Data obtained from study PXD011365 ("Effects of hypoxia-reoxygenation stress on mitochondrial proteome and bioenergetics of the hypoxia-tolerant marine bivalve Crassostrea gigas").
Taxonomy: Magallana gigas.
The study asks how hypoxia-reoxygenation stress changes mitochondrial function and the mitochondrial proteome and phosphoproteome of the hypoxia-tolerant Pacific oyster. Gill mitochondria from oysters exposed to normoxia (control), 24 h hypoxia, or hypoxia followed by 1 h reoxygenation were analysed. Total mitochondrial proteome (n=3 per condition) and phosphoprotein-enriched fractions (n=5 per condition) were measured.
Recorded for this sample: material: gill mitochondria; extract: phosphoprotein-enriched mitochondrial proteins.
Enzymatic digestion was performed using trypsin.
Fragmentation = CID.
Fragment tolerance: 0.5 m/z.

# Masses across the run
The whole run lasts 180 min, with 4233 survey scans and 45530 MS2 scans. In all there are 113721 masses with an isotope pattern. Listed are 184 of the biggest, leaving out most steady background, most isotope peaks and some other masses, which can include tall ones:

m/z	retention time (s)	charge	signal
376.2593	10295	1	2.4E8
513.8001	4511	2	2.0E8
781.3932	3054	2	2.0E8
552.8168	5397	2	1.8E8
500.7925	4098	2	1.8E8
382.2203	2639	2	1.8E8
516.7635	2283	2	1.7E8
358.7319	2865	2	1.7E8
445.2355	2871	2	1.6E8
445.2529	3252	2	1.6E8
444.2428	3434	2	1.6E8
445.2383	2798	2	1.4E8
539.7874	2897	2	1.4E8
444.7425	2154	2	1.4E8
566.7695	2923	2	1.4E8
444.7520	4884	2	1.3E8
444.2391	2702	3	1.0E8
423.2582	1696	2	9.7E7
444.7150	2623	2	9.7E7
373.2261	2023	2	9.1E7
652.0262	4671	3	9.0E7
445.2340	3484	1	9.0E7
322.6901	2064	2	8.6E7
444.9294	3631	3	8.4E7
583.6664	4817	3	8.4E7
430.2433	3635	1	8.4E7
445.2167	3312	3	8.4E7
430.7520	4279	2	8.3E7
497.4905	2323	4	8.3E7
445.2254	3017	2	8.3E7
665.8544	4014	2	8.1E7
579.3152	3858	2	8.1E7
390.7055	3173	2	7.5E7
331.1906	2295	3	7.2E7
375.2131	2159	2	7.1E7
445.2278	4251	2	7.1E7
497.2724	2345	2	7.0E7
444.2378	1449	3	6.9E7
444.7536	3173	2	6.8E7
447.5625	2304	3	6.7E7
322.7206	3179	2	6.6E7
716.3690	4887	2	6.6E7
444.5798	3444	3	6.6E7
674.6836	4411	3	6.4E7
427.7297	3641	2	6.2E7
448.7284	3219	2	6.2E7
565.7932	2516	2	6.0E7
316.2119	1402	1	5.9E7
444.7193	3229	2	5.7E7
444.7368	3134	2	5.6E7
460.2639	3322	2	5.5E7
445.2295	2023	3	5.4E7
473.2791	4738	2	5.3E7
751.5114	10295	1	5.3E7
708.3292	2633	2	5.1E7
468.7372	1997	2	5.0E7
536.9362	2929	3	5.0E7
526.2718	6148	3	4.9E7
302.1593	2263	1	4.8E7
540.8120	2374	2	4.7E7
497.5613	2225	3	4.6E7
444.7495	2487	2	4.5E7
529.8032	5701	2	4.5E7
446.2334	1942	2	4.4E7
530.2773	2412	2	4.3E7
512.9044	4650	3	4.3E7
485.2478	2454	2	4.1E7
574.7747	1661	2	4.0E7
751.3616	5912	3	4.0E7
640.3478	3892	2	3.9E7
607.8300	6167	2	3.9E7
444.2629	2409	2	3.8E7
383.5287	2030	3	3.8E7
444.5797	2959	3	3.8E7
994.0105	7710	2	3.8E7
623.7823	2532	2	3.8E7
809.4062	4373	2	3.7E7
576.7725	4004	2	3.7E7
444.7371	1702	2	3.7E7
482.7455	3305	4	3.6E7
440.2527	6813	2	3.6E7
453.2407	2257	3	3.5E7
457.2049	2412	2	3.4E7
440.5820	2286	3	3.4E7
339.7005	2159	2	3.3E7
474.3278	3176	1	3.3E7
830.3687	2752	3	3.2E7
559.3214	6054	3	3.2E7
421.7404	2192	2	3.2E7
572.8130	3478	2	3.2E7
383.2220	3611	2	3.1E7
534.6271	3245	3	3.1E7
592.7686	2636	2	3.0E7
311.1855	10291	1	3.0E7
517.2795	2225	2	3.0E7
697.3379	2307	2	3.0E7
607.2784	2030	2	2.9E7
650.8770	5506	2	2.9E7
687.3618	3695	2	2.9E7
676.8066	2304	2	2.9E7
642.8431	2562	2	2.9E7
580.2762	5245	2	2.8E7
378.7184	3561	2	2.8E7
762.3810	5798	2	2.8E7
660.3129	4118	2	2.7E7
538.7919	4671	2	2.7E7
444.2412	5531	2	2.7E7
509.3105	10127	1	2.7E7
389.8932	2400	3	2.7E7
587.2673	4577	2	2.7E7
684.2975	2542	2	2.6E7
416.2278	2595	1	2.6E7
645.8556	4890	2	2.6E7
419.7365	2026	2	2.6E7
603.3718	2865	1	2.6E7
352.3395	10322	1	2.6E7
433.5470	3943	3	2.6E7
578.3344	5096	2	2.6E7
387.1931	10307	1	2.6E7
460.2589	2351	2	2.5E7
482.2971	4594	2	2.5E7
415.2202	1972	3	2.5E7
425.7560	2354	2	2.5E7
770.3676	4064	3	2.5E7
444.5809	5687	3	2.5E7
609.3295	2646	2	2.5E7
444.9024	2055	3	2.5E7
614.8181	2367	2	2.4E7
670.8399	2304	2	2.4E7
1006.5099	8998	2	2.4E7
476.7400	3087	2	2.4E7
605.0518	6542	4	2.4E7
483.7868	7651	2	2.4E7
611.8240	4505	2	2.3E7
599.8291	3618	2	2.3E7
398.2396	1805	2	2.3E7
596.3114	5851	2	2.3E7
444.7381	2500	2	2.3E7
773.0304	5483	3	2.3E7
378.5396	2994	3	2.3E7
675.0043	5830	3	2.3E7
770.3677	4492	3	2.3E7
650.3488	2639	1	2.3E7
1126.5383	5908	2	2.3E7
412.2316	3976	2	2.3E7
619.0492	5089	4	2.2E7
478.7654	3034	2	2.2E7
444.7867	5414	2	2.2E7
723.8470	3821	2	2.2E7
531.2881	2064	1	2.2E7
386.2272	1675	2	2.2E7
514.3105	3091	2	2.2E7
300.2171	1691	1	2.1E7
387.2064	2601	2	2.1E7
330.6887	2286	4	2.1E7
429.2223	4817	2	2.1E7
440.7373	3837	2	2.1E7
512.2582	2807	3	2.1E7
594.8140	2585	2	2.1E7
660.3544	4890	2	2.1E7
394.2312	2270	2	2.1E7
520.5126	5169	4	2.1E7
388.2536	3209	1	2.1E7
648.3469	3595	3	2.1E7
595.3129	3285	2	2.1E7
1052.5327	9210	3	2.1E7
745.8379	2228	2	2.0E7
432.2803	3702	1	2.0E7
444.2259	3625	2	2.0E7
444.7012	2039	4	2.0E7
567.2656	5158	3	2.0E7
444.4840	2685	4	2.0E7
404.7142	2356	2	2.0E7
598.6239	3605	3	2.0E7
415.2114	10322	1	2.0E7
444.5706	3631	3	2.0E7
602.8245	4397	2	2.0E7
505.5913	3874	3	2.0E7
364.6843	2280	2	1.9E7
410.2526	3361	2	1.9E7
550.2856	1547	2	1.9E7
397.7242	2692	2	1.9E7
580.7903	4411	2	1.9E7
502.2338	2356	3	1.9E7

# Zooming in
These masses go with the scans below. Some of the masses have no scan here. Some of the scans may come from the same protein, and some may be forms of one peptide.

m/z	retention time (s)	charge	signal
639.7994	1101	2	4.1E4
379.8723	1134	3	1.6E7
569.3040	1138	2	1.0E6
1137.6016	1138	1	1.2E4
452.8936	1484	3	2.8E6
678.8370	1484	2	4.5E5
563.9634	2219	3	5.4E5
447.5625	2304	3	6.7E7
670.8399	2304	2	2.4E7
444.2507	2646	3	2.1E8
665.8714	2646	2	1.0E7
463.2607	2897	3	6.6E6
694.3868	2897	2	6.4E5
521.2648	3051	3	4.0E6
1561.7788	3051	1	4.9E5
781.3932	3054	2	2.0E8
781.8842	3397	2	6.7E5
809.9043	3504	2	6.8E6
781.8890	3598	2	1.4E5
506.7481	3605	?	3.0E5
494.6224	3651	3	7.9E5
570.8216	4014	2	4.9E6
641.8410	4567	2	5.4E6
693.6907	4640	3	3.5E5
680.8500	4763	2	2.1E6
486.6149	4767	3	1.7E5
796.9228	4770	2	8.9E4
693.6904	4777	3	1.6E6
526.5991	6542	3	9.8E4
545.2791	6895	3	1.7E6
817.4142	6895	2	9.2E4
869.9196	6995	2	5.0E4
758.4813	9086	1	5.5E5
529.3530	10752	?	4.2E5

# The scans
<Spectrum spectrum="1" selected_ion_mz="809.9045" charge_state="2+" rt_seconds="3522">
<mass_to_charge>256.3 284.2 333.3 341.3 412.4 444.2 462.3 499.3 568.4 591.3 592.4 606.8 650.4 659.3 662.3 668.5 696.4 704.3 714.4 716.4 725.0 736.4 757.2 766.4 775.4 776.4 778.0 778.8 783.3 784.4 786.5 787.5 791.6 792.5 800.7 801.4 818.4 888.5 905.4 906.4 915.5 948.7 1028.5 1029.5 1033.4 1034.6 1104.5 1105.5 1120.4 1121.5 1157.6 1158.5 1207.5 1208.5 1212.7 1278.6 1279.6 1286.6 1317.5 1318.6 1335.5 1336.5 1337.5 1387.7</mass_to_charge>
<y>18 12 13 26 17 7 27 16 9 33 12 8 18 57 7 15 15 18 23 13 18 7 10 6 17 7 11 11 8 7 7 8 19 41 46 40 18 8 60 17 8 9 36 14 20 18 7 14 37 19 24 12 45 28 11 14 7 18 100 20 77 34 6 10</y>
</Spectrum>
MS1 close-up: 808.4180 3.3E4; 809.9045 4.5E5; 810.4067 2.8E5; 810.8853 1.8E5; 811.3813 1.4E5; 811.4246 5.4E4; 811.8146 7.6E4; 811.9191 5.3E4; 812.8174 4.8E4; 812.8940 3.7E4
Suggested sequence: [+57.0215]-ILGASSQSNLEETGR
Probability: 0.90
From: ATP synthase subunit alpha (CGI_10024501, K1R6Z7, Magallana gigas)
Assigned peaks: 284.2 b2, 333.3 y3, 341.3 b3, 412.4 b4, 462.3 y4, 499.3 b5, 568.4 b6-H2O, 591.3 y5, 592.4 y5 iso1, 659.3 y13-H2O^2, 668.5 y13^2, 696.4 b7-H2O, 704.3 y6, 714.4 b7, 725.0 y14^2, 783.3 b8-H2O, 800.7 precursor-H2O^2, 818.4 y7, 888.5 y8-NH3, 905.4 y8, 906.4 y8 iso1, 915.5 b9, 1028.5 b10, 1029.5 b10 iso1, 1033.4 y9, 1120.4 y10, 1121.5 y10 iso1, 1157.6 b11, 1158.5 b11 iso1, 1207.5 y11, 1208.5 y11 iso1, 1278.6 y12, 1279.6 y12 iso1, 1286.6 b12, 1335.5 y13, 1336.5 y13 iso1, 1387.7 b13

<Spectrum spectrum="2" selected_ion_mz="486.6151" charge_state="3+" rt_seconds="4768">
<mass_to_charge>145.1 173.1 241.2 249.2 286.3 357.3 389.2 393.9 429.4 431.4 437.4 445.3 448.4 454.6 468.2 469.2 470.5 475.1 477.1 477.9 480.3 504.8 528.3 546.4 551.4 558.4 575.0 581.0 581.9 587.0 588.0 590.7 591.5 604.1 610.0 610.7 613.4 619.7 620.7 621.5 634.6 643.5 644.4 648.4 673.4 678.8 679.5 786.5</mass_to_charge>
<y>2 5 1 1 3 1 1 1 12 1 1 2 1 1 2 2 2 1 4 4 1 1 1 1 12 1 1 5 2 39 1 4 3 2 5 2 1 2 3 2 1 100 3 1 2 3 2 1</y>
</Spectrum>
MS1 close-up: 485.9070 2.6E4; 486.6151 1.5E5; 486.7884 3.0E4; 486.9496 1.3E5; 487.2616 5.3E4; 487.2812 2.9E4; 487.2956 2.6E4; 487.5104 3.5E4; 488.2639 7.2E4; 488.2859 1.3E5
Suggested sequence: TAIAIDTIIN[+0.9840]QKR
Probability: 0.85
Also possible: TAIAIDTIINQ[+0.9840]KR - 0.10
From: ATP synthase subunit alpha (CGI_10024501, K1R6Z7, Magallana gigas)
Assigned peaks (first sequence): 173.1 b2, 429.4 y11^3, 551.4 y9^2, 587.0 y10^2, 643.5 y11^2, 678.8 y12^2

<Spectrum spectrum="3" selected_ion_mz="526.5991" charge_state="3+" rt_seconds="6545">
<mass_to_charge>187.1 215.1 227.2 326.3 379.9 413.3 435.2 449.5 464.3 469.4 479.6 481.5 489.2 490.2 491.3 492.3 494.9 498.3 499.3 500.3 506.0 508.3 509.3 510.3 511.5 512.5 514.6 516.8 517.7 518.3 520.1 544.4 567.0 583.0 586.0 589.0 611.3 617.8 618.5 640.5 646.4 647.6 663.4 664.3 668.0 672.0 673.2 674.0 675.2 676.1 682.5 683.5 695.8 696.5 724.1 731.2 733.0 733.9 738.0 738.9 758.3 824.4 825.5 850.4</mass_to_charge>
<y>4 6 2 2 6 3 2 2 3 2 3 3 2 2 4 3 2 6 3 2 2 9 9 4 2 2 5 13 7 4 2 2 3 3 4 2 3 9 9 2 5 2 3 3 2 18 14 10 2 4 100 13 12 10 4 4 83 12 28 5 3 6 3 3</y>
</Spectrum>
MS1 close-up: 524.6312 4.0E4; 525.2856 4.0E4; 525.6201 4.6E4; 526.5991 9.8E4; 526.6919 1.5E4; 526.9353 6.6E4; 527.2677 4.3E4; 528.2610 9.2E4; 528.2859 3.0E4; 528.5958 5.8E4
Suggested sequence: ITQ[+0.9840]FEAEFLDHVK
Probability: 0.98
From: ATP synthase subunit alpha (CGI_10024501, K1R6Z7, Magallana gigas)
Assigned peaks: 187.1 a2, 215.1 b2, 379.9 y6^2, 491.3 b4, 498.3 y4, 499.3 y4 iso1, 544.4 y9^2, 611.3 y5, 617.8 y10^2, 682.5 y11^2, 733.0 y12^2, 758.3 y6

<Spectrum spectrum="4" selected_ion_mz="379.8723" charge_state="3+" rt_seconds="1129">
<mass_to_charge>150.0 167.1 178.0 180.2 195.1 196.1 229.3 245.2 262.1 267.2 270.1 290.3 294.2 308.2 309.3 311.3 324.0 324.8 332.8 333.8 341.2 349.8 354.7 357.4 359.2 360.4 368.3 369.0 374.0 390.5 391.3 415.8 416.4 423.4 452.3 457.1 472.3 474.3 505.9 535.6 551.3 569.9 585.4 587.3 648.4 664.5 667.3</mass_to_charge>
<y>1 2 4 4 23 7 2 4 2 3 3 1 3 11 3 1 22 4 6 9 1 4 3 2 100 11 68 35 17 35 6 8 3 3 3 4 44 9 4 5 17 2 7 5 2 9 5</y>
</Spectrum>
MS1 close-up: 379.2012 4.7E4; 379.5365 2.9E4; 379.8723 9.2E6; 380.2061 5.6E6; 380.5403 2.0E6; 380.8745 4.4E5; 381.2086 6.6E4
Suggested sequence: GHLDKIDPSR
Probability: 0.99
From: ATP synthase subunit alpha (CGI_10024501, K1R6Z7, Magallana gigas)
Assigned peaks: 195.1 b2, 245.2 y2-NH3, 262.1 y2, 294.2 y5^2, 308.2 b3, 324.0 b6-H2O^2 or b6-NH3^2, 332.8 b6^2, 359.2 y3, 360.4 y3 iso1, 374.0 precursor-H2O^3, 390.5 b7^2, 415.8 y7^2, 472.3 y8^2, 474.3 y4, 551.3 b5, 587.3 y5, 664.5 b6

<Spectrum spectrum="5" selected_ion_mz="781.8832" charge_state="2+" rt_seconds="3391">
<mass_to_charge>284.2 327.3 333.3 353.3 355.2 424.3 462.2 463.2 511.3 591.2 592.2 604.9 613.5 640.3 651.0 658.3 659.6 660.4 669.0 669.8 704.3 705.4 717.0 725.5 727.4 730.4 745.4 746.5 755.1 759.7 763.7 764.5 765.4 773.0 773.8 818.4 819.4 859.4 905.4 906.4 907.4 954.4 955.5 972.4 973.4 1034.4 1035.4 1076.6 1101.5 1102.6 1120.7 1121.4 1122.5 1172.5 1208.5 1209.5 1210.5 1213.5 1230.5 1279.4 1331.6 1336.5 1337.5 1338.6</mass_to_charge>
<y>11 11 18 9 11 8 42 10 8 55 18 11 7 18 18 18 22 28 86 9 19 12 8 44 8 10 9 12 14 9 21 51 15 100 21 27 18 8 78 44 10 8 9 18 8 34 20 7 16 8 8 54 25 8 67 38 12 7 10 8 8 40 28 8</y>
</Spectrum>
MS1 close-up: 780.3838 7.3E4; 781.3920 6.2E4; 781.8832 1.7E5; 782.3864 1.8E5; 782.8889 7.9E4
Relative to scan 1, the neutral mass is about 56.04 Da lighter. Shared peaks include scan 1's y4, y5, y6, y7, y8, y13^2 and y14^2. Shifted by that mass: that scan's b7 to 658.3, b9 to 859.4, b10 to 972.4, b11 to 1101.5, b12 to 1230.5.
Suggested sequence: ILGASSQ[+0.9840]SNLEETGR
Probability: 0.95
From: ATP synthase subunit alpha (CGI_10024501, K1R6Z7, Magallana gigas)
Assigned peaks: 284.2 b3, 355.2 b4, 424.3 b5-H2O, 462.2 y4, 463.2 y4 iso1, 511.3 b6-H2O, 591.2 y5, 592.2 y5 iso1, 604.9 y11^2, 640.3 b7-H2O or y12^2, 658.3 b7, 669.0 y13^2, 704.3 y6, 725.5 y14^2, 727.4 b8-H2O, 745.4 b8, 773.0 precursor-H2O^2, 818.4 y7, 819.4 y7 iso1, 859.4 b9, 905.4 y8, 906.4 y8 iso1, 954.4 b10-H2O, 955.5 b10-NH3, 972.4 b10, 973.4 b10 iso1, 1034.4 y9, 1035.4 y9 iso1, 1101.5 b11, 1102.6 b11 iso1, 1121.4 y10, 1122.5 y10 iso1, 1208.5 y11, 1209.5 y11 iso1, 1213.5 b12-NH3, 1230.5 b12, 1279.4 y12, 1331.6 b13, 1336.5 y13, 1337.5 y13 iso1

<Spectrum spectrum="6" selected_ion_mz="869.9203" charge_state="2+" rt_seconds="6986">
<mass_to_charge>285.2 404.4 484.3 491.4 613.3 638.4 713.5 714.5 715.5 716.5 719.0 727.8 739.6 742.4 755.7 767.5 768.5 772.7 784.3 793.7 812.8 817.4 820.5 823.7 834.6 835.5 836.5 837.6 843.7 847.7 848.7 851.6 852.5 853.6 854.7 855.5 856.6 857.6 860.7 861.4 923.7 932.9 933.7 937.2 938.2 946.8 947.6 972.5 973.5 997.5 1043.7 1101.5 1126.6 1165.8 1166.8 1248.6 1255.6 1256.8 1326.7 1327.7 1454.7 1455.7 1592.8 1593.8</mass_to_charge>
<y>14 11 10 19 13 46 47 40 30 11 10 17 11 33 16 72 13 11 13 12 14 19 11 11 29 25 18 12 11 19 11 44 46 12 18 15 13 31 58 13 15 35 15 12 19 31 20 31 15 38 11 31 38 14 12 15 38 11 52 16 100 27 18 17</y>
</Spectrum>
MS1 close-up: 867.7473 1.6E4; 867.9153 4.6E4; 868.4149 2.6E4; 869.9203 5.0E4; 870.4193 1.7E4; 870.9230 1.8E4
Suggested sequence: [+57.0215]-NIQAEEMVEFSSGLK
Probability: 0.65
From: ATP synthase subunit alpha (CGI_10024501, K1R6Z7, Magallana gigas), if the peptide is right
Assigned peaks: 285.2 b2, 404.4 y4, 484.3 b4, 491.4 y5, 613.3 b5, 638.4 y6, 727.8 y13^2, 742.4 b6, 767.5 y7, 768.5 y7 iso1, 860.7 precursor-H2O^2, 972.5 b8, 973.5 b8 iso1, 997.5 y9, 1101.5 b9, 1126.6 y10, 1248.6 b10, 1255.6 y11, 1256.8 y11 iso1, 1326.7 y12, 1327.7 y12 iso1, 1454.7 y13, 1455.7 y13 iso1, 1592.8 b14, 1593.8 b14 iso1

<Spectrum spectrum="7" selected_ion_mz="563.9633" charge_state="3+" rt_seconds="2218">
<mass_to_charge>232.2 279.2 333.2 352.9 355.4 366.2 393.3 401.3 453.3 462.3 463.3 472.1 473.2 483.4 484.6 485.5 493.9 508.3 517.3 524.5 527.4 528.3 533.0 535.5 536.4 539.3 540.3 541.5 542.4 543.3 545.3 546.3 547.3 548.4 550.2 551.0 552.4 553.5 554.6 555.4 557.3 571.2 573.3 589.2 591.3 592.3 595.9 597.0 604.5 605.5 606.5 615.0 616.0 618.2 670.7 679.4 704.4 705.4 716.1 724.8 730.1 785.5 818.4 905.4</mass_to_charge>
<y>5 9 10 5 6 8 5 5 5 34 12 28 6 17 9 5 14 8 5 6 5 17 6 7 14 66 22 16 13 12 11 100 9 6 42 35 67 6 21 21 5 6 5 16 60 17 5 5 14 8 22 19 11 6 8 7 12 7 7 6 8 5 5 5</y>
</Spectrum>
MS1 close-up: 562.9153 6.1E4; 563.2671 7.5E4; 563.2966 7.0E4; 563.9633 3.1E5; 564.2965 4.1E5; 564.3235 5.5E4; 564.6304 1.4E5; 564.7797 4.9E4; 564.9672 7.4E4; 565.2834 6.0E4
Against scan 1, this peptide measures about 71.07 Da heavier. Recurring here: scan 1's y3, y4, y5, y6, y7, y8 and y14^2. Shifted by that mass: scan 1's b2 to 355.4 (b3 here), b4 to 483.4 (b5 here), b7 to 785.5 (b8 here).
Suggested sequence: KILGASSQSNLEETGR
Probability: 0.99
From: ATP synthase subunit alpha (CGI_10024501, K1R6Z7, Magallana gigas)
Assigned peaks: 232.2 y2, 333.2 y3, 355.4 b3, 393.3 b8^2, 453.3 y8^2, 462.3 y4, 463.3 y4 iso1, 483.4 b5, 493.9 b10^2, 517.3 y9^2, 550.2 b11^2, 552.4 b6-H2O or y10-NH3^2, 573.3 y5-H2O, 591.3 y5, 592.3 y5 iso1, 604.5 y11^2, 615.0 b12^2, 679.4 b13^2, 704.4 y6, 705.4 y6 iso1, 724.8 y14^2, 730.1 b14^2, 785.5 b8, 818.4 y7, 905.4 y8

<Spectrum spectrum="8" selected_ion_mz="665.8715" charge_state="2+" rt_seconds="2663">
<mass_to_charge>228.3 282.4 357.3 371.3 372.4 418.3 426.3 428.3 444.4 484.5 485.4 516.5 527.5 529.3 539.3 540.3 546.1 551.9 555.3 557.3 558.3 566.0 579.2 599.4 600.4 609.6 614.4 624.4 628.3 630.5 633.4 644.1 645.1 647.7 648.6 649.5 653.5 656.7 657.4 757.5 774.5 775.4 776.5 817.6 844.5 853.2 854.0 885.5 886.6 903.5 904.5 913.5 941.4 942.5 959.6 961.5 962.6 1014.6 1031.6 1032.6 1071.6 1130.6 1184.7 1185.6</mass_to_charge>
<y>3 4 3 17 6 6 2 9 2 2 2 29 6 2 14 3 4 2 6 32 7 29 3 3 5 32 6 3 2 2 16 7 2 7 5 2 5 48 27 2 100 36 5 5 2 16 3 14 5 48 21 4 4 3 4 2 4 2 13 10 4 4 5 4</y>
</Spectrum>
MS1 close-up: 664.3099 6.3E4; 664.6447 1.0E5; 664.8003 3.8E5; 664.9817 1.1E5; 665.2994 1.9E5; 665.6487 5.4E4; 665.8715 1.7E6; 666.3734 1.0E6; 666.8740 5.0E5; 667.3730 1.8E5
Suggested sequence: ISVKEPMQTGIK
Probability: 0.99
From: ATP synthase subunit alpha (CGI_10024501, K1R6Z7, Magallana gigas)
Assigned peaks: 418.3 y4, 428.3 b4, 516.5 y9^2, 539.3 b5-H2O, 557.3 b5, 558.3 b5 iso1, 566.0 y10^2, 609.6 y11^2, 656.7 precursor-H2O^2, 774.5 y7, 775.4 y7 iso1, 885.5 y8-H2O or a8, 903.5 y8, 904.5 y8 iso1, 913.5 b8, 1031.6 y9, 1032.6 y9 iso1, 1071.6 b10, 1130.6 y10, 1184.7 b11, 1185.6 b11 iso1

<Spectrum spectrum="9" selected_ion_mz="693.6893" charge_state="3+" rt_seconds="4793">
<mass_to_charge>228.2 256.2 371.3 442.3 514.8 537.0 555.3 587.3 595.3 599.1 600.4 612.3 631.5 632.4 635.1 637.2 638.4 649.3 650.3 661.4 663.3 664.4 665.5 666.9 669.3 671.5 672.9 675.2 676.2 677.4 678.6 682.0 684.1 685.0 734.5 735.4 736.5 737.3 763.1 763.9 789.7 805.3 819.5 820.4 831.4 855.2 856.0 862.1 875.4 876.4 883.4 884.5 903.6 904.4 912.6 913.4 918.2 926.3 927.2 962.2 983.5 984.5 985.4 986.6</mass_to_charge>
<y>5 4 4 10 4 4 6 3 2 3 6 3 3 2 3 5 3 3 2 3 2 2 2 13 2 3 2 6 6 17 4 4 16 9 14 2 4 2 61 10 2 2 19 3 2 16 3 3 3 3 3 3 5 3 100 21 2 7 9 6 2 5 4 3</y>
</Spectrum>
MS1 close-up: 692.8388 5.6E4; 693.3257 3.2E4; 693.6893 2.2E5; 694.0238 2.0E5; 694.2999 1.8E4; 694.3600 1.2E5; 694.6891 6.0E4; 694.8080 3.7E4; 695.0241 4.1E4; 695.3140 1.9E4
Suggested sequence: [+57.0215]-VVDALGNPIDGRGPVNTDGR
Probability: 0.85
From: ATP synthase subunit alpha (CGI_10024501, K1R6Z7, Magallana gigas)
Assigned peaks: 228.2 a2, 256.2 b2, 371.3 b3, 442.3 b4, 514.8 y10^2, 555.3 b5, 612.3 b6, 677.4 y13^2, 734.5 y14^2, 763.1 y15^2, 819.5 y16^2, 855.2 y17^2, 912.6 y18^2

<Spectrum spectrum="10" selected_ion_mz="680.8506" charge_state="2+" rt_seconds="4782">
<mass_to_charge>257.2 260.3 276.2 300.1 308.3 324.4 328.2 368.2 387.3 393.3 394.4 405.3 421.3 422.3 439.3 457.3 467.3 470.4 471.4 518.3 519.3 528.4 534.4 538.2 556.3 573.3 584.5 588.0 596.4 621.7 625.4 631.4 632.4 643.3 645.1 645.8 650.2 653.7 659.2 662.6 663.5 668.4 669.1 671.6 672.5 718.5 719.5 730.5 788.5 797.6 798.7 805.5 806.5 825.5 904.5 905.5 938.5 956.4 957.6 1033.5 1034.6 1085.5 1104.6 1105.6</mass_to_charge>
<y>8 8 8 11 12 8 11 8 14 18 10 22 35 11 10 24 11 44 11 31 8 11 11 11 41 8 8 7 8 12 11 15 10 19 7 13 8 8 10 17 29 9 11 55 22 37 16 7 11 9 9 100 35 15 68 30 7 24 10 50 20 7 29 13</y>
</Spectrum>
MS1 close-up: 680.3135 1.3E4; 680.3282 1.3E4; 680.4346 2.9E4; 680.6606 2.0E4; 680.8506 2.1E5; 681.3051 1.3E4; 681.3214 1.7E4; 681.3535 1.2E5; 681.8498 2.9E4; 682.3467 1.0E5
Suggested sequence: AGGAAEVSSILEEK
Probability: 0.99
From: ATP synthase subunit alpha (CGI_10024501, K1R6Z7, Magallana gigas)
Assigned peaks: 257.2 b4, 276.2 y2, 300.1 a5, 328.2 b5, 405.3 y3, 457.3 b6, 518.3 y4, 519.3 y4 iso1, 538.2 b7-H2O, 556.3 b7, 625.4 b8-H2O, 631.4 y5, 643.3 b8, 671.6 precursor-H2O^2, 718.5 y6, 719.5 y6 iso1, 730.5 b9, 805.5 y7, 806.5 y7 iso1, 825.5 b10-H2O, 904.5 y8, 905.5 y8 iso1, 938.5 b11-H2O, 956.4 b11, 957.6 b11 iso1, 1033.5 y9, 1034.6 y9 iso1, 1085.5 b12, 1104.6 y10, 1105.6 y10 iso1

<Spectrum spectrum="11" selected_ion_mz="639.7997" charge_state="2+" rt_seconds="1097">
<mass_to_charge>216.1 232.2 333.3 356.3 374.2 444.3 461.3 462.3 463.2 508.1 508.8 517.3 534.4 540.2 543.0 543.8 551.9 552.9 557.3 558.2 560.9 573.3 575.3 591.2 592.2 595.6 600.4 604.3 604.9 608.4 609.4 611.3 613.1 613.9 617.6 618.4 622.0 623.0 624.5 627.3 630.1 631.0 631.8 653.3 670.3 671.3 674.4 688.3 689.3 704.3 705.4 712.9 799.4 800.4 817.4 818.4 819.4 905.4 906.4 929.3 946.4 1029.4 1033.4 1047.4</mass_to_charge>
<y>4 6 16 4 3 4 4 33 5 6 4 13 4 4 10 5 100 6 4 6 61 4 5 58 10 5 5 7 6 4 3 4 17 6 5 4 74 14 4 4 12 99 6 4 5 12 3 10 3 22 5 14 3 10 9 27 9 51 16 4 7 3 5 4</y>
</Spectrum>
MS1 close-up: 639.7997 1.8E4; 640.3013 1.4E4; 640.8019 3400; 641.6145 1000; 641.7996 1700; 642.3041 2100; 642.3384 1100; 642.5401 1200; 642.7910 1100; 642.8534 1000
Relative to scan 1, this peptide measures about 340.21 Da lighter. Shared peaks include that scan's y3, y4, y5, y6, y7, y8 and y9. Shifted by that mass: scan 1's b7 to 374.2 (b4 here), b9 to 575.3 (b6 here), b10 to 688.3 (b7 here), b11 to 817.4 (b8 here), b12 to 946.4 (b9 here).
Suggested sequence: ASSQSNLEETGR
Probability: 0.99
From: ATP synthase subunit alpha (CGI_10024501, K1R6Z7, Magallana gigas)
Assigned peaks: 232.2 y2, 333.3 y3, 356.3 b4-H2O, 374.2 b4, 461.3 b5, 462.3 y4, 463.2 y4 iso1, 517.3 y9^2, 551.9 y10-H2O^2, 557.3 b6-H2O, 558.2 b6-NH3, 560.9 y10^2, 573.3 y5-H2O, 575.3 b6, 591.2 y5, 592.2 y5 iso1, 604.3 y11^2, 631.0 precursor-H2O^2, 670.3 b7-H2O, 671.3 b7-NH3, 688.3 b7, 689.3 b7 iso1, 704.3 y6, 705.4 y6 iso1, 799.4 b8-H2O, 800.4 b8-NH3 or y7-H2O, 817.4 b8, 818.4 y7, 819.4 y7 iso1, 905.4 y8, 906.4 y8 iso1, 929.3 b9-NH3, 946.4 b9, 1029.4 b10-H2O, 1033.4 y9, 1047.4 b10

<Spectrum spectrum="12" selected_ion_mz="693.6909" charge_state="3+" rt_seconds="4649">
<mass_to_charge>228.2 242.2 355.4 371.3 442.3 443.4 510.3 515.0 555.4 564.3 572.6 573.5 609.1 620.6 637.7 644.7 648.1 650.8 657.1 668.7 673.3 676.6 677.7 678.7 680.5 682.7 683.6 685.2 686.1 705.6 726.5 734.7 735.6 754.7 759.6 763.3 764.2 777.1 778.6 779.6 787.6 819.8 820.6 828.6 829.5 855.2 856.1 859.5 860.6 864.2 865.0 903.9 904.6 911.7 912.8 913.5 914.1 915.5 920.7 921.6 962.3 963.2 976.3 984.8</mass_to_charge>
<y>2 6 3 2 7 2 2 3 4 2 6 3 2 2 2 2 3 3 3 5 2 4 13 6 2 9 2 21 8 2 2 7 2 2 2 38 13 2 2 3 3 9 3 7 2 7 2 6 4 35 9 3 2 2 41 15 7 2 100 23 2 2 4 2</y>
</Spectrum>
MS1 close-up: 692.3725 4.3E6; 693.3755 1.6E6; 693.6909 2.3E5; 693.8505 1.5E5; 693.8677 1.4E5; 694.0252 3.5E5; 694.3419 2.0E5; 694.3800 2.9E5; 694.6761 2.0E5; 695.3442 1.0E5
The same precursor as scan 9, but 2 min earlier. Shared peaks include scan 9's b3, b4, b5, y10^2, y13^2, y15^2, y16^2 and y18^2.
Suggested sequence: [+57.0215]-VVDALGNPIDGRGPVNTDGR
Probability: 0.85
From: ATP synthase subunit alpha (CGI_10024501, K1R6Z7, Magallana gigas)
Assigned peaks: 371.3 b3, 442.3 b4, 443.4 b4 iso1, 515.0 y10^2, 555.4 b5, 677.7 y13^2, 726.5 b7, 763.3 y15^2, 819.8 y16^2, 912.8 y18^2

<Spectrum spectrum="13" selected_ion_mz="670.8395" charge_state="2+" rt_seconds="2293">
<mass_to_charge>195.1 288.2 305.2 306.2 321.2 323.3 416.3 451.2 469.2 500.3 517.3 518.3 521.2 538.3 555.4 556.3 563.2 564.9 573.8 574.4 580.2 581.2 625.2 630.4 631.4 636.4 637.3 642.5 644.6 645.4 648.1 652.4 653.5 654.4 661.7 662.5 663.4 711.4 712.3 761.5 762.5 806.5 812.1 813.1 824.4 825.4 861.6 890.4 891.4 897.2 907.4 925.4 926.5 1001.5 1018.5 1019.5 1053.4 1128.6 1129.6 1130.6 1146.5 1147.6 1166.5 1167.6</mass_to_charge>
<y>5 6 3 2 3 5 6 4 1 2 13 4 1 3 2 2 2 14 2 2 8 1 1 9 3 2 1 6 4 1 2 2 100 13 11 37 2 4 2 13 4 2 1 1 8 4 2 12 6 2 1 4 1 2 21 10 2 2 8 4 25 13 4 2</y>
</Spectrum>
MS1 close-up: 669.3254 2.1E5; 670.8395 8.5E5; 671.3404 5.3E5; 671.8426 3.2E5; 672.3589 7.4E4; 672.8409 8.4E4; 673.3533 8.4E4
Suggested sequence: GHQQEMLTQIR
Probability: 0.99
From: ATP synthase subunit alpha (CGI_10024501, K1R6Z7, Magallana gigas)
Assigned peaks: 195.1 b2, 288.2 y2, 305.2 b3-H2O, 416.3 y3, 451.2 b4, 517.3 y4, 518.3 y4 iso1, 564.9 y9-H2O^2, 573.8 y9^2, 580.2 b5, 581.2 b5 iso1, 630.4 y5, 631.4 y5 iso1, 642.5 y10^2, 661.7 precursor-H2O^2, 711.4 b6, 712.3 b6 iso1, 761.5 y6, 762.5 y6 iso1, 824.4 b7, 825.4 b7 iso1, 890.4 y7, 891.4 y7 iso1, 925.4 b8, 926.5 b8 iso1, 1018.5 y8, 1019.5 y8 iso1, 1053.4 b9, 1128.6 y9-H2O, 1129.6 y9-NH3, 1130.6 y9-NH3 iso1, 1146.5 y9, 1147.6 y9 iso1, 1166.5 b10, 1167.6 b10 iso1

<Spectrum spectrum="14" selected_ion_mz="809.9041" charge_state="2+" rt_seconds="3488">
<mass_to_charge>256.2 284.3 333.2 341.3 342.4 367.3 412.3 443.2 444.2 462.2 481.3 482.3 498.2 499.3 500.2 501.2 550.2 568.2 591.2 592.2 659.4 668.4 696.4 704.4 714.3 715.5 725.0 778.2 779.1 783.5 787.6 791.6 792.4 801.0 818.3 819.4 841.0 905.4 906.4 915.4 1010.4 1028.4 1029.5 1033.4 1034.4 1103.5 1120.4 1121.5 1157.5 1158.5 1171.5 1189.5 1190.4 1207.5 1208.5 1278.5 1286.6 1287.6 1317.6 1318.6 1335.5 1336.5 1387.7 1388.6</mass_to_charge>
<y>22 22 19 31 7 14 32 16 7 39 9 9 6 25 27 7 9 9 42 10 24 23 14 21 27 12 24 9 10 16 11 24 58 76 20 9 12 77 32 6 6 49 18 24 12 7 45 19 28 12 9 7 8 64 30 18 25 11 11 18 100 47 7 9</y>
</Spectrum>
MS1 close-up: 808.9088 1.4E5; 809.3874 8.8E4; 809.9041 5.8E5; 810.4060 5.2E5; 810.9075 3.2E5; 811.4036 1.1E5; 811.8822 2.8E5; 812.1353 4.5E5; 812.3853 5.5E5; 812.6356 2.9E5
The same precursor as scan 1. The peaks in common include that scan's y8, y9, y10, y11, y12, y13, y13^2 and y14^2.
Suggested sequence: [+57.0215]-ILGASSQSNLEETGR
Probability: 0.90
From: ATP synthase subunit alpha (CGI_10024501, K1R6Z7, Magallana gigas)
Assigned peaks: 256.2 a2, 333.2 y3, 341.3 b3, 412.3 b4, 462.2 y4, 481.3 b5-H2O, 499.3 b5, 568.2 b6-H2O, 591.2 y5, 592.2 y5 iso1, 659.4 y13-H2O^2, 668.4 y13^2, 704.4 y6, 714.3 b7, 715.5 b7 iso1, 725.0 y14^2, 801.0 precursor-H2O^2, 818.3 y7, 819.4 y7 iso1, 905.4 y8, 906.4 y8 iso1, 915.4 b9, 1010.4 b10-H2O, 1028.4 b10, 1029.5 b10 iso1, 1033.4 y9, 1034.4 y9 iso1, 1103.5 y10-NH3, 1120.4 y10, 1121.5 y10 iso1, 1157.5 b11, 1158.5 b11 iso1, 1189.5 y11-H2O, 1190.4 y11-NH3, 1207.5 y11, 1208.5 y11 iso1, 1278.5 y12, 1286.6 b12, 1287.6 b12 iso1, 1317.6 y13-H2O, 1318.6 y13-NH3, 1335.5 y13, 1336.5 y13 iso1, 1387.7 b13

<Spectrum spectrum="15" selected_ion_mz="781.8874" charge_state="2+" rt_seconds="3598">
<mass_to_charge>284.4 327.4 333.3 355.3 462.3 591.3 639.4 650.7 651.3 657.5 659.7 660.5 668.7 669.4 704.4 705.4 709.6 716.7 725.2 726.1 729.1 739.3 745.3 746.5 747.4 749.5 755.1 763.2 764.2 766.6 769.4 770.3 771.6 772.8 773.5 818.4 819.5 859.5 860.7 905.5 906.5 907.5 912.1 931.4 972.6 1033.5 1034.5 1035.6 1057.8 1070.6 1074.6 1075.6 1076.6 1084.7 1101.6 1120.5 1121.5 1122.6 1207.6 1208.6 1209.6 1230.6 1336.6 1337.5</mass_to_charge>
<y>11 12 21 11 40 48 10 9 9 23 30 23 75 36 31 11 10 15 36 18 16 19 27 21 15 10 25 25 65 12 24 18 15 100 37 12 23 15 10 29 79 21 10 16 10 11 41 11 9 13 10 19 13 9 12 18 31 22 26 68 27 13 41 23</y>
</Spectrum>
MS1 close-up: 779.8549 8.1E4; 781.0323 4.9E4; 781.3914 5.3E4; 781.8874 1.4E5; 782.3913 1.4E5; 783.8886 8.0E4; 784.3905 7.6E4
The same precursor as scan 5, but 3 min later. A modification may sit on another residue here, which would move the fragments between the two sites. Shared peaks include scan 5's y5, y6, y9, y10, y11, y13, y13^2 and y14^2.
Suggested sequence: ILGASSQSN[+0.9840]LEETGR
Probability: 0.95
From: ATP synthase subunit alpha (CGI_10024501, K1R6Z7, Magallana gigas)
Assigned peaks: 284.4 b3, 333.3 y3, 355.3 b4, 462.3 y4, 591.3 y5, 639.4 b7-H2O, 657.5 b7, 668.7 y13^2, 704.4 y6, 705.4 y6 iso1, 725.2 y14^2, 772.8 precursor-H2O^2, 819.5 y7, 859.5 b9, 860.7 b9 iso1, 906.5 y8, 907.5 y8 iso1, 972.6 b10, 1034.5 y9, 1035.6 y9 iso1, 1101.6 b11, 1121.5 y10, 1122.6 y10 iso1, 1208.6 y11, 1209.6 y11 iso1, 1230.6 b12, 1336.6 y13, 1337.5 y13 iso1

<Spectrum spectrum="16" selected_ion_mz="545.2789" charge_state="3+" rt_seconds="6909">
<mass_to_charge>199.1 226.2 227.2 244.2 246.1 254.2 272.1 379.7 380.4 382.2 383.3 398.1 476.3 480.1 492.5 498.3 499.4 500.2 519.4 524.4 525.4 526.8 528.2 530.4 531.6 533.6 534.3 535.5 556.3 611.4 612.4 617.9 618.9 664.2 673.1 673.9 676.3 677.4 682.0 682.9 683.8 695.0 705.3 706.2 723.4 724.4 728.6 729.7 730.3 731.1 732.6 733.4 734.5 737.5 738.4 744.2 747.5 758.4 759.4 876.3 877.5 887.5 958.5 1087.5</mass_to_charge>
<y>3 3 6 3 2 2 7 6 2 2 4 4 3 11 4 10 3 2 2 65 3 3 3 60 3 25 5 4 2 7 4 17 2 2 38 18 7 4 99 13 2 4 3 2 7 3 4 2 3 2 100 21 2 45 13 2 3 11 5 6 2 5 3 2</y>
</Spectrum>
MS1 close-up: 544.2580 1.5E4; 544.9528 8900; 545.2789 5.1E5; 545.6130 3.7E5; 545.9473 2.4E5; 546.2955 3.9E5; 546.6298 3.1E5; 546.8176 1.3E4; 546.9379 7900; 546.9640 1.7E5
Relative to scan 3, the neutral mass is about 56.04 Da heavier. Shared peaks include scan 3's y4, y5, y6, y6^2, y10^2, y11^2 and y12^2.
Suggested sequence: [+57.0215]-ITQFEAEFLDHVK
Probability: 0.85
From: ATP synthase subunit alpha (CGI_10024501, K1R6Z7, Magallana gigas)
Assigned peaks: 244.2 a2, 246.1 y2, 272.1 b2, 379.7 y6^2, 383.3 y3, 480.1 y8^2, 498.3 y4, 499.4 y4 iso1, 519.4 a4, 611.4 y5, 612.4 y5 iso1, 617.9 y10^2, 676.3 b5, 682.0 y11^2, 695.0 b11^2, 730.3 b6-NH3, 732.6 y12^2, 747.5 b6, 758.4 y6, 759.4 y6 iso1, 876.3 b7, 877.5 b7 iso1, 887.5 y7, 958.5 y8, 1087.5 y9

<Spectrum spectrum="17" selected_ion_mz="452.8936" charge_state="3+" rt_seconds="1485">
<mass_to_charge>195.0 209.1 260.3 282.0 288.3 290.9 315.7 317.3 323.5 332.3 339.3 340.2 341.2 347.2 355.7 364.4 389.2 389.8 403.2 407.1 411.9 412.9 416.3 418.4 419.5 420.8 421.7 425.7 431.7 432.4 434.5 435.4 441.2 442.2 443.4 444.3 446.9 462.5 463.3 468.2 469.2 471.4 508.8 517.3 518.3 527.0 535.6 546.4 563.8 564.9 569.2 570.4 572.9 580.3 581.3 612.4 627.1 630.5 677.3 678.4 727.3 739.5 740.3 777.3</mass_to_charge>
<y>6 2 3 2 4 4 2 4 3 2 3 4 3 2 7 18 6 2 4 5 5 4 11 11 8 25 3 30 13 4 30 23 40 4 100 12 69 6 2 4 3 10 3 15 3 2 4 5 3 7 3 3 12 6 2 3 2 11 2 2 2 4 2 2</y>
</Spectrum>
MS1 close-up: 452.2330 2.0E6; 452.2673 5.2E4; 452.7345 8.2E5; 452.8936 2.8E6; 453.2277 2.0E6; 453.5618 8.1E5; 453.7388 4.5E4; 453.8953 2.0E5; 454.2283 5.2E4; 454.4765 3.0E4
Compared with scan 13, this peptide measures about 15.99 Da heavier. Shared peaks include that scan's b2, b5, y2, y3, y4 and y5. Moved by the same mass: that scan's b6 to 727.3, y6 to 777.3.
Suggested sequence: GHQQEM[+15.9949]LTQIR
Probability: 0.99
From: ATP synthase subunit alpha (CGI_10024501, K1R6Z7, Magallana gigas)
Assigned peaks: 195.0 b2, 288.3 y2, 315.7 y5^2, 364.4 b6^2, 389.2 y6^2, 416.3 y3, 420.8 b7^2, 446.9 precursor-H2O^3, 471.4 b8^2, 517.3 y4, 518.3 y4 iso1, 572.9 y9-H2O^2, 580.3 b5, 581.3 b5 iso1, 630.5 y5, 727.3 b6, 777.3 y6

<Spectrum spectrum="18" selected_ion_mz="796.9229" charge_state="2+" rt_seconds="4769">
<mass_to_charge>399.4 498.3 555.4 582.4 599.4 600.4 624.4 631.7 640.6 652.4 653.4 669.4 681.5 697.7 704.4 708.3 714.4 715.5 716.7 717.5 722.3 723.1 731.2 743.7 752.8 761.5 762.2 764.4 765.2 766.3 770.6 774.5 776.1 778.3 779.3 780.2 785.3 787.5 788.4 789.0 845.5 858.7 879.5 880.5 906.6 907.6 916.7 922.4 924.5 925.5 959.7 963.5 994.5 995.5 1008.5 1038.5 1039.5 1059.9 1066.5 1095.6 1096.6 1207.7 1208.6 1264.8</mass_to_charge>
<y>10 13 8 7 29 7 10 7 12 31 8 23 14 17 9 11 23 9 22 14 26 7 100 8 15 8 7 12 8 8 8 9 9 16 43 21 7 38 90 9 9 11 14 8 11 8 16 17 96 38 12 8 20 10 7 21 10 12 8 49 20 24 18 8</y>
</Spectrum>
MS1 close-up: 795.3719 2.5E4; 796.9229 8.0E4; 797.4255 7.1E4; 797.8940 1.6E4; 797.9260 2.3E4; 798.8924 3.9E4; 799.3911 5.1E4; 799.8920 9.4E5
Suggested sequence: VVDALGNPIDGRGPVN
Probability: 0.99
From: ATP synthase subunit alpha (CGI_10024501, K1R6Z7, Magallana gigas)
Assigned peaks: 498.3 b5, 555.4 b6, 582.4 y6-NH3, 599.4 y6, 600.4 y6 iso1, 640.6 y13^2, 652.4 b7-NH3, 653.4 b7-NH3 iso1, 669.4 b7, 681.5 b14^2, 714.4 y7, 715.5 y7 iso1, 731.2 b15^2, 788.4 precursor-H2O^2, 879.5 b9, 880.5 b9 iso1, 924.5 y9, 925.5 y9 iso1, 994.5 b10, 995.5 b10 iso1, 1038.5 y10, 1039.5 y10 iso1, 1095.6 y11, 1096.6 y11 iso1, 1207.7 b12, 1208.6 y12, 1264.8 b13

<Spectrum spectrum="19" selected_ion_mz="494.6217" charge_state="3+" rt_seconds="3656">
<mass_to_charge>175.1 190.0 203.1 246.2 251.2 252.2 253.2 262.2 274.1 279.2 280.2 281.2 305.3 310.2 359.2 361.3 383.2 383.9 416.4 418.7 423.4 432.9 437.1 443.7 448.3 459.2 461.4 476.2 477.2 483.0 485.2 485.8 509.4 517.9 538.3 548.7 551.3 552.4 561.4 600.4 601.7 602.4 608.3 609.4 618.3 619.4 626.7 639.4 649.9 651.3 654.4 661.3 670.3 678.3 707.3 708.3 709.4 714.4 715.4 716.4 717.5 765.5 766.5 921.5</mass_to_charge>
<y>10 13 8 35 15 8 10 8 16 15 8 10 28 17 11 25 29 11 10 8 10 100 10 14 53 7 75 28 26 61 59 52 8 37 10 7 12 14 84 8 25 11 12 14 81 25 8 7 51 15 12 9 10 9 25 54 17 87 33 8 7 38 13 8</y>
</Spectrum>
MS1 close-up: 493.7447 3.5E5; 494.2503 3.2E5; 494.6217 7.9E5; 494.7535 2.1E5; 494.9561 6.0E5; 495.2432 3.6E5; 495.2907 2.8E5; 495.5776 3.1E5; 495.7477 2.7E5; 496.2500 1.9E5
Suggested sequence: [+57.0215]-GVRPAINVGLSVSR
Probability: 0.60
From: ATP synthase subunit alpha (CGI_10024501, K1R6Z7, Magallana gigas), if the peptide is right
Assigned peaks: 175.1 y1, 262.2 y2, 281.2 y5^2, 359.2 y7^2, 361.3 y3, 383.2 b7^2, 416.4 y8^2, 432.9 b8^2, 448.3 y4, 461.4 b9^2, 517.9 b10^2, 538.3 b5, 552.4 b11-H2O^2, 561.4 y5, 600.4 y6-H2O, 618.3 y6, 619.4 y6 iso1, 651.3 b6, 654.4 b13^2, 765.5 b7, 766.5 b7 iso1, 921.5 b9

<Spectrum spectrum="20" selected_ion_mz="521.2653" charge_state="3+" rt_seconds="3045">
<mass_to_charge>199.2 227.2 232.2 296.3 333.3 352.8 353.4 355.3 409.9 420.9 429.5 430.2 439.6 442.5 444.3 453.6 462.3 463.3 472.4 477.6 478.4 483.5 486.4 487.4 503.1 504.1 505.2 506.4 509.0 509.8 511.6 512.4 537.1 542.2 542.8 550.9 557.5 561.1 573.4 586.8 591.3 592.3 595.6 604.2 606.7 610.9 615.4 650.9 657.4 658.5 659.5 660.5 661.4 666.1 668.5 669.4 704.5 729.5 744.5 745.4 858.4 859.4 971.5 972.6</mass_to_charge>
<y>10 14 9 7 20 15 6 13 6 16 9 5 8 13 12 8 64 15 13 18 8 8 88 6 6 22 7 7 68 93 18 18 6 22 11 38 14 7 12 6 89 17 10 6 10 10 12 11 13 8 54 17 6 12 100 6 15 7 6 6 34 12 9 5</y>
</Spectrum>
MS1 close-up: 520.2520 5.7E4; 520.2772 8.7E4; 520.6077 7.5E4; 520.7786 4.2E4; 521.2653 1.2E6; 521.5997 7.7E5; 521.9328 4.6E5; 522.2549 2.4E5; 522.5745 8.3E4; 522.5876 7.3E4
Relative to scan 14, this peptide measures about 57.02 Da lighter. Shared peaks include scan 14's y3, y4, y5, y6 and y13^2. Moved by the same mass: that scan's b4 to 355.3, b7 to 657.4, b9 to 858.4, b10 to 971.5.
Suggested sequence: ILGASSQSNLEETGR
Probability: 0.99
From: ATP synthase subunit alpha (CGI_10024501, K1R6Z7, Magallana gigas)
Assigned peaks: 199.2 a2, 227.2 b2, 232.2 y2, 296.3 y5^2, 333.3 y3, 352.8 y6^2, 355.3 b4, 409.9 y7^2, 420.9 b9-H2O^2, 444.3 y4-H2O or y8-H2O^2, 453.6 y8^2, 462.3 y4, 463.3 y4 iso1, 486.4 b10^2, 550.9 b11^2, 573.4 y5-H2O, 591.3 y5, 592.3 y5 iso1, 615.4 b12^2, 657.4 b7, 659.5 y13-H2O^2, 666.1 b13^2, 668.5 y13^2, 704.5 y6, 744.5 b8, 858.4 b9, 859.4 b9 iso1, 971.5 b10, 972.6 b10 iso1

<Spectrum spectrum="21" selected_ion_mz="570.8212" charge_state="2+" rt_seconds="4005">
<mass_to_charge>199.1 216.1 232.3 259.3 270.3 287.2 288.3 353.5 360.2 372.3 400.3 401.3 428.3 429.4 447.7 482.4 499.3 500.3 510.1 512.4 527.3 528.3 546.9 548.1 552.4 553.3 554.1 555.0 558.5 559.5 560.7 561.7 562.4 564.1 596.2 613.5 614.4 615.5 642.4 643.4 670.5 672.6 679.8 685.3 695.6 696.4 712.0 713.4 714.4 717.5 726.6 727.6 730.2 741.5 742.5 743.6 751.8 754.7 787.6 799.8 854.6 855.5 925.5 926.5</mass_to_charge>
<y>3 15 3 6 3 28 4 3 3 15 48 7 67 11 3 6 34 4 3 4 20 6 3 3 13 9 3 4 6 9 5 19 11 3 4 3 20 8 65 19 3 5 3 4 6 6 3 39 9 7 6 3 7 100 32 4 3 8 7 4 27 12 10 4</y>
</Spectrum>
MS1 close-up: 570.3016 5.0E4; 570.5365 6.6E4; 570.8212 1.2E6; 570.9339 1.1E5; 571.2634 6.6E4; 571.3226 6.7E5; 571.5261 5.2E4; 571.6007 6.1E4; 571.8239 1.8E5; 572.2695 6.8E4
Suggested sequence: [+57.0215]-TGAIVDVPVGR
Probability: 0.75
From: ATP synthase subunit alpha (CGI_10024501, K1R6Z7, Magallana gigas), if the peptide is right
Assigned peaks: 216.1 b2, 232.3 y2, 259.3 a3, 287.2 b3, 372.3 a4, 400.3 b4, 401.3 b4 iso1, 428.3 y4, 429.4 y4 iso1, 499.3 b5, 500.3 b5 iso1, 527.3 y5, 528.3 y5 iso1, 561.7 precursor-H2O^2, 614.4 b6, 615.5 b6 iso1, 642.4 y6, 643.4 y6 iso1, 713.4 b7, 714.4 b7 iso1, 741.5 y7, 742.5 y7 iso1, 854.6 y8, 855.5 y8 iso1, 925.5 y9, 926.5 y9 iso1

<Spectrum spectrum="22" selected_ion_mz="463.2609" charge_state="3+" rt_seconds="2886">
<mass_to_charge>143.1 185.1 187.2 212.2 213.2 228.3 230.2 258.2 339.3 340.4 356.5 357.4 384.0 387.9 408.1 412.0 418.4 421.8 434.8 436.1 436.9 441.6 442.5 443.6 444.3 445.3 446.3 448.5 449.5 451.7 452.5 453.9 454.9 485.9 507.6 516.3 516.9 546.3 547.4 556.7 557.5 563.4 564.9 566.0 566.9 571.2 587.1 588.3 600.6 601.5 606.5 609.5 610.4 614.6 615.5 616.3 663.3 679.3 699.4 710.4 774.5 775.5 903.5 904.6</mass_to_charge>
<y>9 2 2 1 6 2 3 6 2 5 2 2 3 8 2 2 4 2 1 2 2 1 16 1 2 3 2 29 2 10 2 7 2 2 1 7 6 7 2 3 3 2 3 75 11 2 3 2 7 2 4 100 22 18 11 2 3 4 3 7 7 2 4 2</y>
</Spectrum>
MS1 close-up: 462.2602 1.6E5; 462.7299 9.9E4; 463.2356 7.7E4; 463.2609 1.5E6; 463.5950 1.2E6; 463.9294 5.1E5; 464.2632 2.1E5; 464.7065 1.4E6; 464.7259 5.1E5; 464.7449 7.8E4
Compared with scan 8, the neutral mass is about 57.03 Da heavier. Shared peaks include that scan's y4, y7, y8, y9^2, y10^2 and y11^2. Moved by the same mass: scan 8's b5 to 614.6.
Suggested sequence: [+57.0215]-ISVKEPMQTGIK
Probability: 0.85
From: ATP synthase subunit alpha (CGI_10024501, K1R6Z7, Magallana gigas)
Assigned peaks: 143.1 a1, 230.2 a2, 258.2 b2, 356.5 b6^2, 387.9 y7^2, 418.4 y4, 421.8 b7^2, 516.3 y9^2, 546.3 y5, 547.4 y5 iso1, 564.9 b10^2, 566.0 y10^2, 609.5 y11^2, 614.6 b5, 774.5 y7, 775.5 y7 iso1, 903.5 y8, 904.6 y8 iso1

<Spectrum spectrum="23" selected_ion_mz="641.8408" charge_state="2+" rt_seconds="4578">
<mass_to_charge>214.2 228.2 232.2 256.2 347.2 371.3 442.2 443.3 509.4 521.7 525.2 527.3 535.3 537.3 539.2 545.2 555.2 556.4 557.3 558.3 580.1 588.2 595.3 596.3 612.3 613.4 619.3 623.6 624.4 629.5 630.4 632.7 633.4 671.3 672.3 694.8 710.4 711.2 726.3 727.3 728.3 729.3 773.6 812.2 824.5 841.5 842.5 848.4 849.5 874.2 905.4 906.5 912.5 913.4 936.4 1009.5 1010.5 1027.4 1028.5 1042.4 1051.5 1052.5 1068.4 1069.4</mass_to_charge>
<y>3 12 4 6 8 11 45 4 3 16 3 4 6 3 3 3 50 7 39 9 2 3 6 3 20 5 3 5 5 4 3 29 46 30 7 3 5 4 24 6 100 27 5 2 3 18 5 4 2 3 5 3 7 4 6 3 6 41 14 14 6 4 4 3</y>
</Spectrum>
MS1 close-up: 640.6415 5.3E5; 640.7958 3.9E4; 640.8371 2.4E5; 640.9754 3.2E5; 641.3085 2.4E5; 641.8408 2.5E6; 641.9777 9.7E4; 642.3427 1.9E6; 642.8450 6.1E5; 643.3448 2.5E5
Against scan 9, this peptide measures about 796.38 Da lighter. Recurring here: that scan's b2, b3, b4, b5 and b6.
Suggested sequence: [+57.0215]-VVDALGNPIDGR
Probability: 0.75
From: ATP synthase subunit alpha (CGI_10024501, K1R6Z7, Magallana gigas), if the peptide is right
Assigned peaks: 214.2 y2-H2O, 228.2 a2, 232.2 y2, 256.2 b2, 347.2 y3, 371.3 b3, 442.2 b4, 443.3 b4 iso1, 527.3 a5, 537.3 b5-H2O, 539.2 y5-H2O, 555.2 b5, 557.3 y5, 558.3 y5 iso1, 612.3 b6, 613.4 b6 iso1, 632.7 precursor-H2O^2, 671.3 y6, 672.3 y6 iso1, 726.3 b7, 727.3 b7 iso1, 728.3 y7, 729.3 y7 iso1, 824.5 y8-NH3, 841.5 y8, 842.5 y8 iso1, 912.5 y9, 913.4 y9 iso1, 936.4 b9, 1009.5 y10-H2O, 1010.5 y10-NH3, 1027.4 y10, 1028.5 y10 iso1, 1051.5 b10, 1052.5 b10 iso1

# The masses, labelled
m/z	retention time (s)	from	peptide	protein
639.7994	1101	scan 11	ASSQSNLEETGR	ATP synthase subunit alpha (K1R6Z7)
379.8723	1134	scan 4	GHLDKIDPSR	ATP synthase subunit alpha (K1R6Z7)
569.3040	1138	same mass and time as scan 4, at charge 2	GHLDKIDPSR	ATP synthase subunit alpha (K1R6Z7)
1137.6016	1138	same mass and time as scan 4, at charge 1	GHLDKIDPSR	ATP synthase subunit alpha (K1R6Z7)
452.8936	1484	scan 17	GHQQEM[+15.9949]LTQIR	ATP synthase subunit alpha (K1R6Z7)
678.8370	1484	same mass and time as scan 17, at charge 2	GHQQEM[+15.9949]LTQIR	ATP synthase subunit alpha (K1R6Z7)
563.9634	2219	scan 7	KILGASSQSNLEETGR	ATP synthase subunit alpha (K1R6Z7)
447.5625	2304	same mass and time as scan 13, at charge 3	GHQQEMLTQIR	ATP synthase subunit alpha (K1R6Z7)
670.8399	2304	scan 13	GHQQEMLTQIR	ATP synthase subunit alpha (K1R6Z7)
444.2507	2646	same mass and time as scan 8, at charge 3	ISVKEPMQTGIK	ATP synthase subunit alpha (K1R6Z7)
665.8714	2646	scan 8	ISVKEPMQTGIK	ATP synthase subunit alpha (K1R6Z7)
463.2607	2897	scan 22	[+57.0215]-ISVKEPMQTGIK	ATP synthase subunit alpha (K1R6Z7)
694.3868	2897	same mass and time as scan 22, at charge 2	[+57.0215]-ISVKEPMQTGIK	ATP synthase subunit alpha (K1R6Z7)
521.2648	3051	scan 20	ILGASSQSNLEETGR	ATP synthase subunit alpha (K1R6Z7)
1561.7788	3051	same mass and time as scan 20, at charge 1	ILGASSQSNLEETGR	ATP synthase subunit alpha (K1R6Z7)
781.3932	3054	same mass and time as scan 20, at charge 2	ILGASSQSNLEETGR	ATP synthase subunit alpha (K1R6Z7)
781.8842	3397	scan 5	ILGASSQ[+0.9840]SNLEETGR	ATP synthase subunit alpha (K1R6Z7)
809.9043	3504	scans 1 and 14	[+57.0215]-ILGASSQSNLEETGR	ATP synthase subunit alpha (K1R6Z7)
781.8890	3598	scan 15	ILGASSQSN[+0.9840]LEETGR	ATP synthase subunit alpha (K1R6Z7)
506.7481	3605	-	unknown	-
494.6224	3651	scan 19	[+57.0215]-GVRPAINVGLSVSR (uncertain)	ATP synthase subunit alpha (K1R6Z7), if the peptide is right
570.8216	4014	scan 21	[+57.0215]-TGAIVDVPVGR (uncertain)	ATP synthase subunit alpha (K1R6Z7), if the peptide is right
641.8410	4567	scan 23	[+57.0215]-VVDALGNPIDGR (uncertain)	ATP synthase subunit alpha (K1R6Z7), if the peptide is right
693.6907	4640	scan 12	[+57.0215]-VVDALGNPIDGRGPVNTDGR	ATP synthase subunit alpha (K1R6Z7)
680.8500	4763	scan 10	AGGAAEVSSILEEK	ATP synthase subunit alpha (K1R6Z7)
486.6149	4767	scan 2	TAIAIDTIIN[+0.9840]QKR (site uncertain)	ATP synthase subunit alpha (K1R6Z7)
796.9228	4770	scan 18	VVDALGNPIDGRGPVN	ATP synthase subunit alpha (K1R6Z7)
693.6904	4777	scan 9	[+57.0215]-VVDALGNPIDGRGPVNTDGR	ATP synthase subunit alpha (K1R6Z7)
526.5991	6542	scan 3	ITQ[+0.9840]FEAEFLDHVK	ATP synthase subunit alpha (K1R6Z7)
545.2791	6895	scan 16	[+57.0215]-ITQFEAEFLDHVK	ATP synthase subunit alpha (K1R6Z7)
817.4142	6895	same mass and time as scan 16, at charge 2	[+57.0215]-ITQFEAEFLDHVK	ATP synthase subunit alpha (K1R6Z7)
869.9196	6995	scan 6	[+57.0215]-NIQAEEMVEFSSGLK (uncertain)	ATP synthase subunit alpha (K1R6Z7), if the peptide is right
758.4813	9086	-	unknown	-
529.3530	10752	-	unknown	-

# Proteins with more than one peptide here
- Scans 1, 2, 3, 4, 5, 7, 8, 9, 10, 11, 12, 13, 14, 15, 16, 17, 18, 20 and 22: 11 peptides of ATP synthase subunit alpha (CGI_10024501, K1R6Z7, Magallana gigas). These scans cover residues 45-73, 151-170, 184-195, 220-232 and 495-528 of its 553 residues. Scans 6, 19, 21 and 23 may belong here too.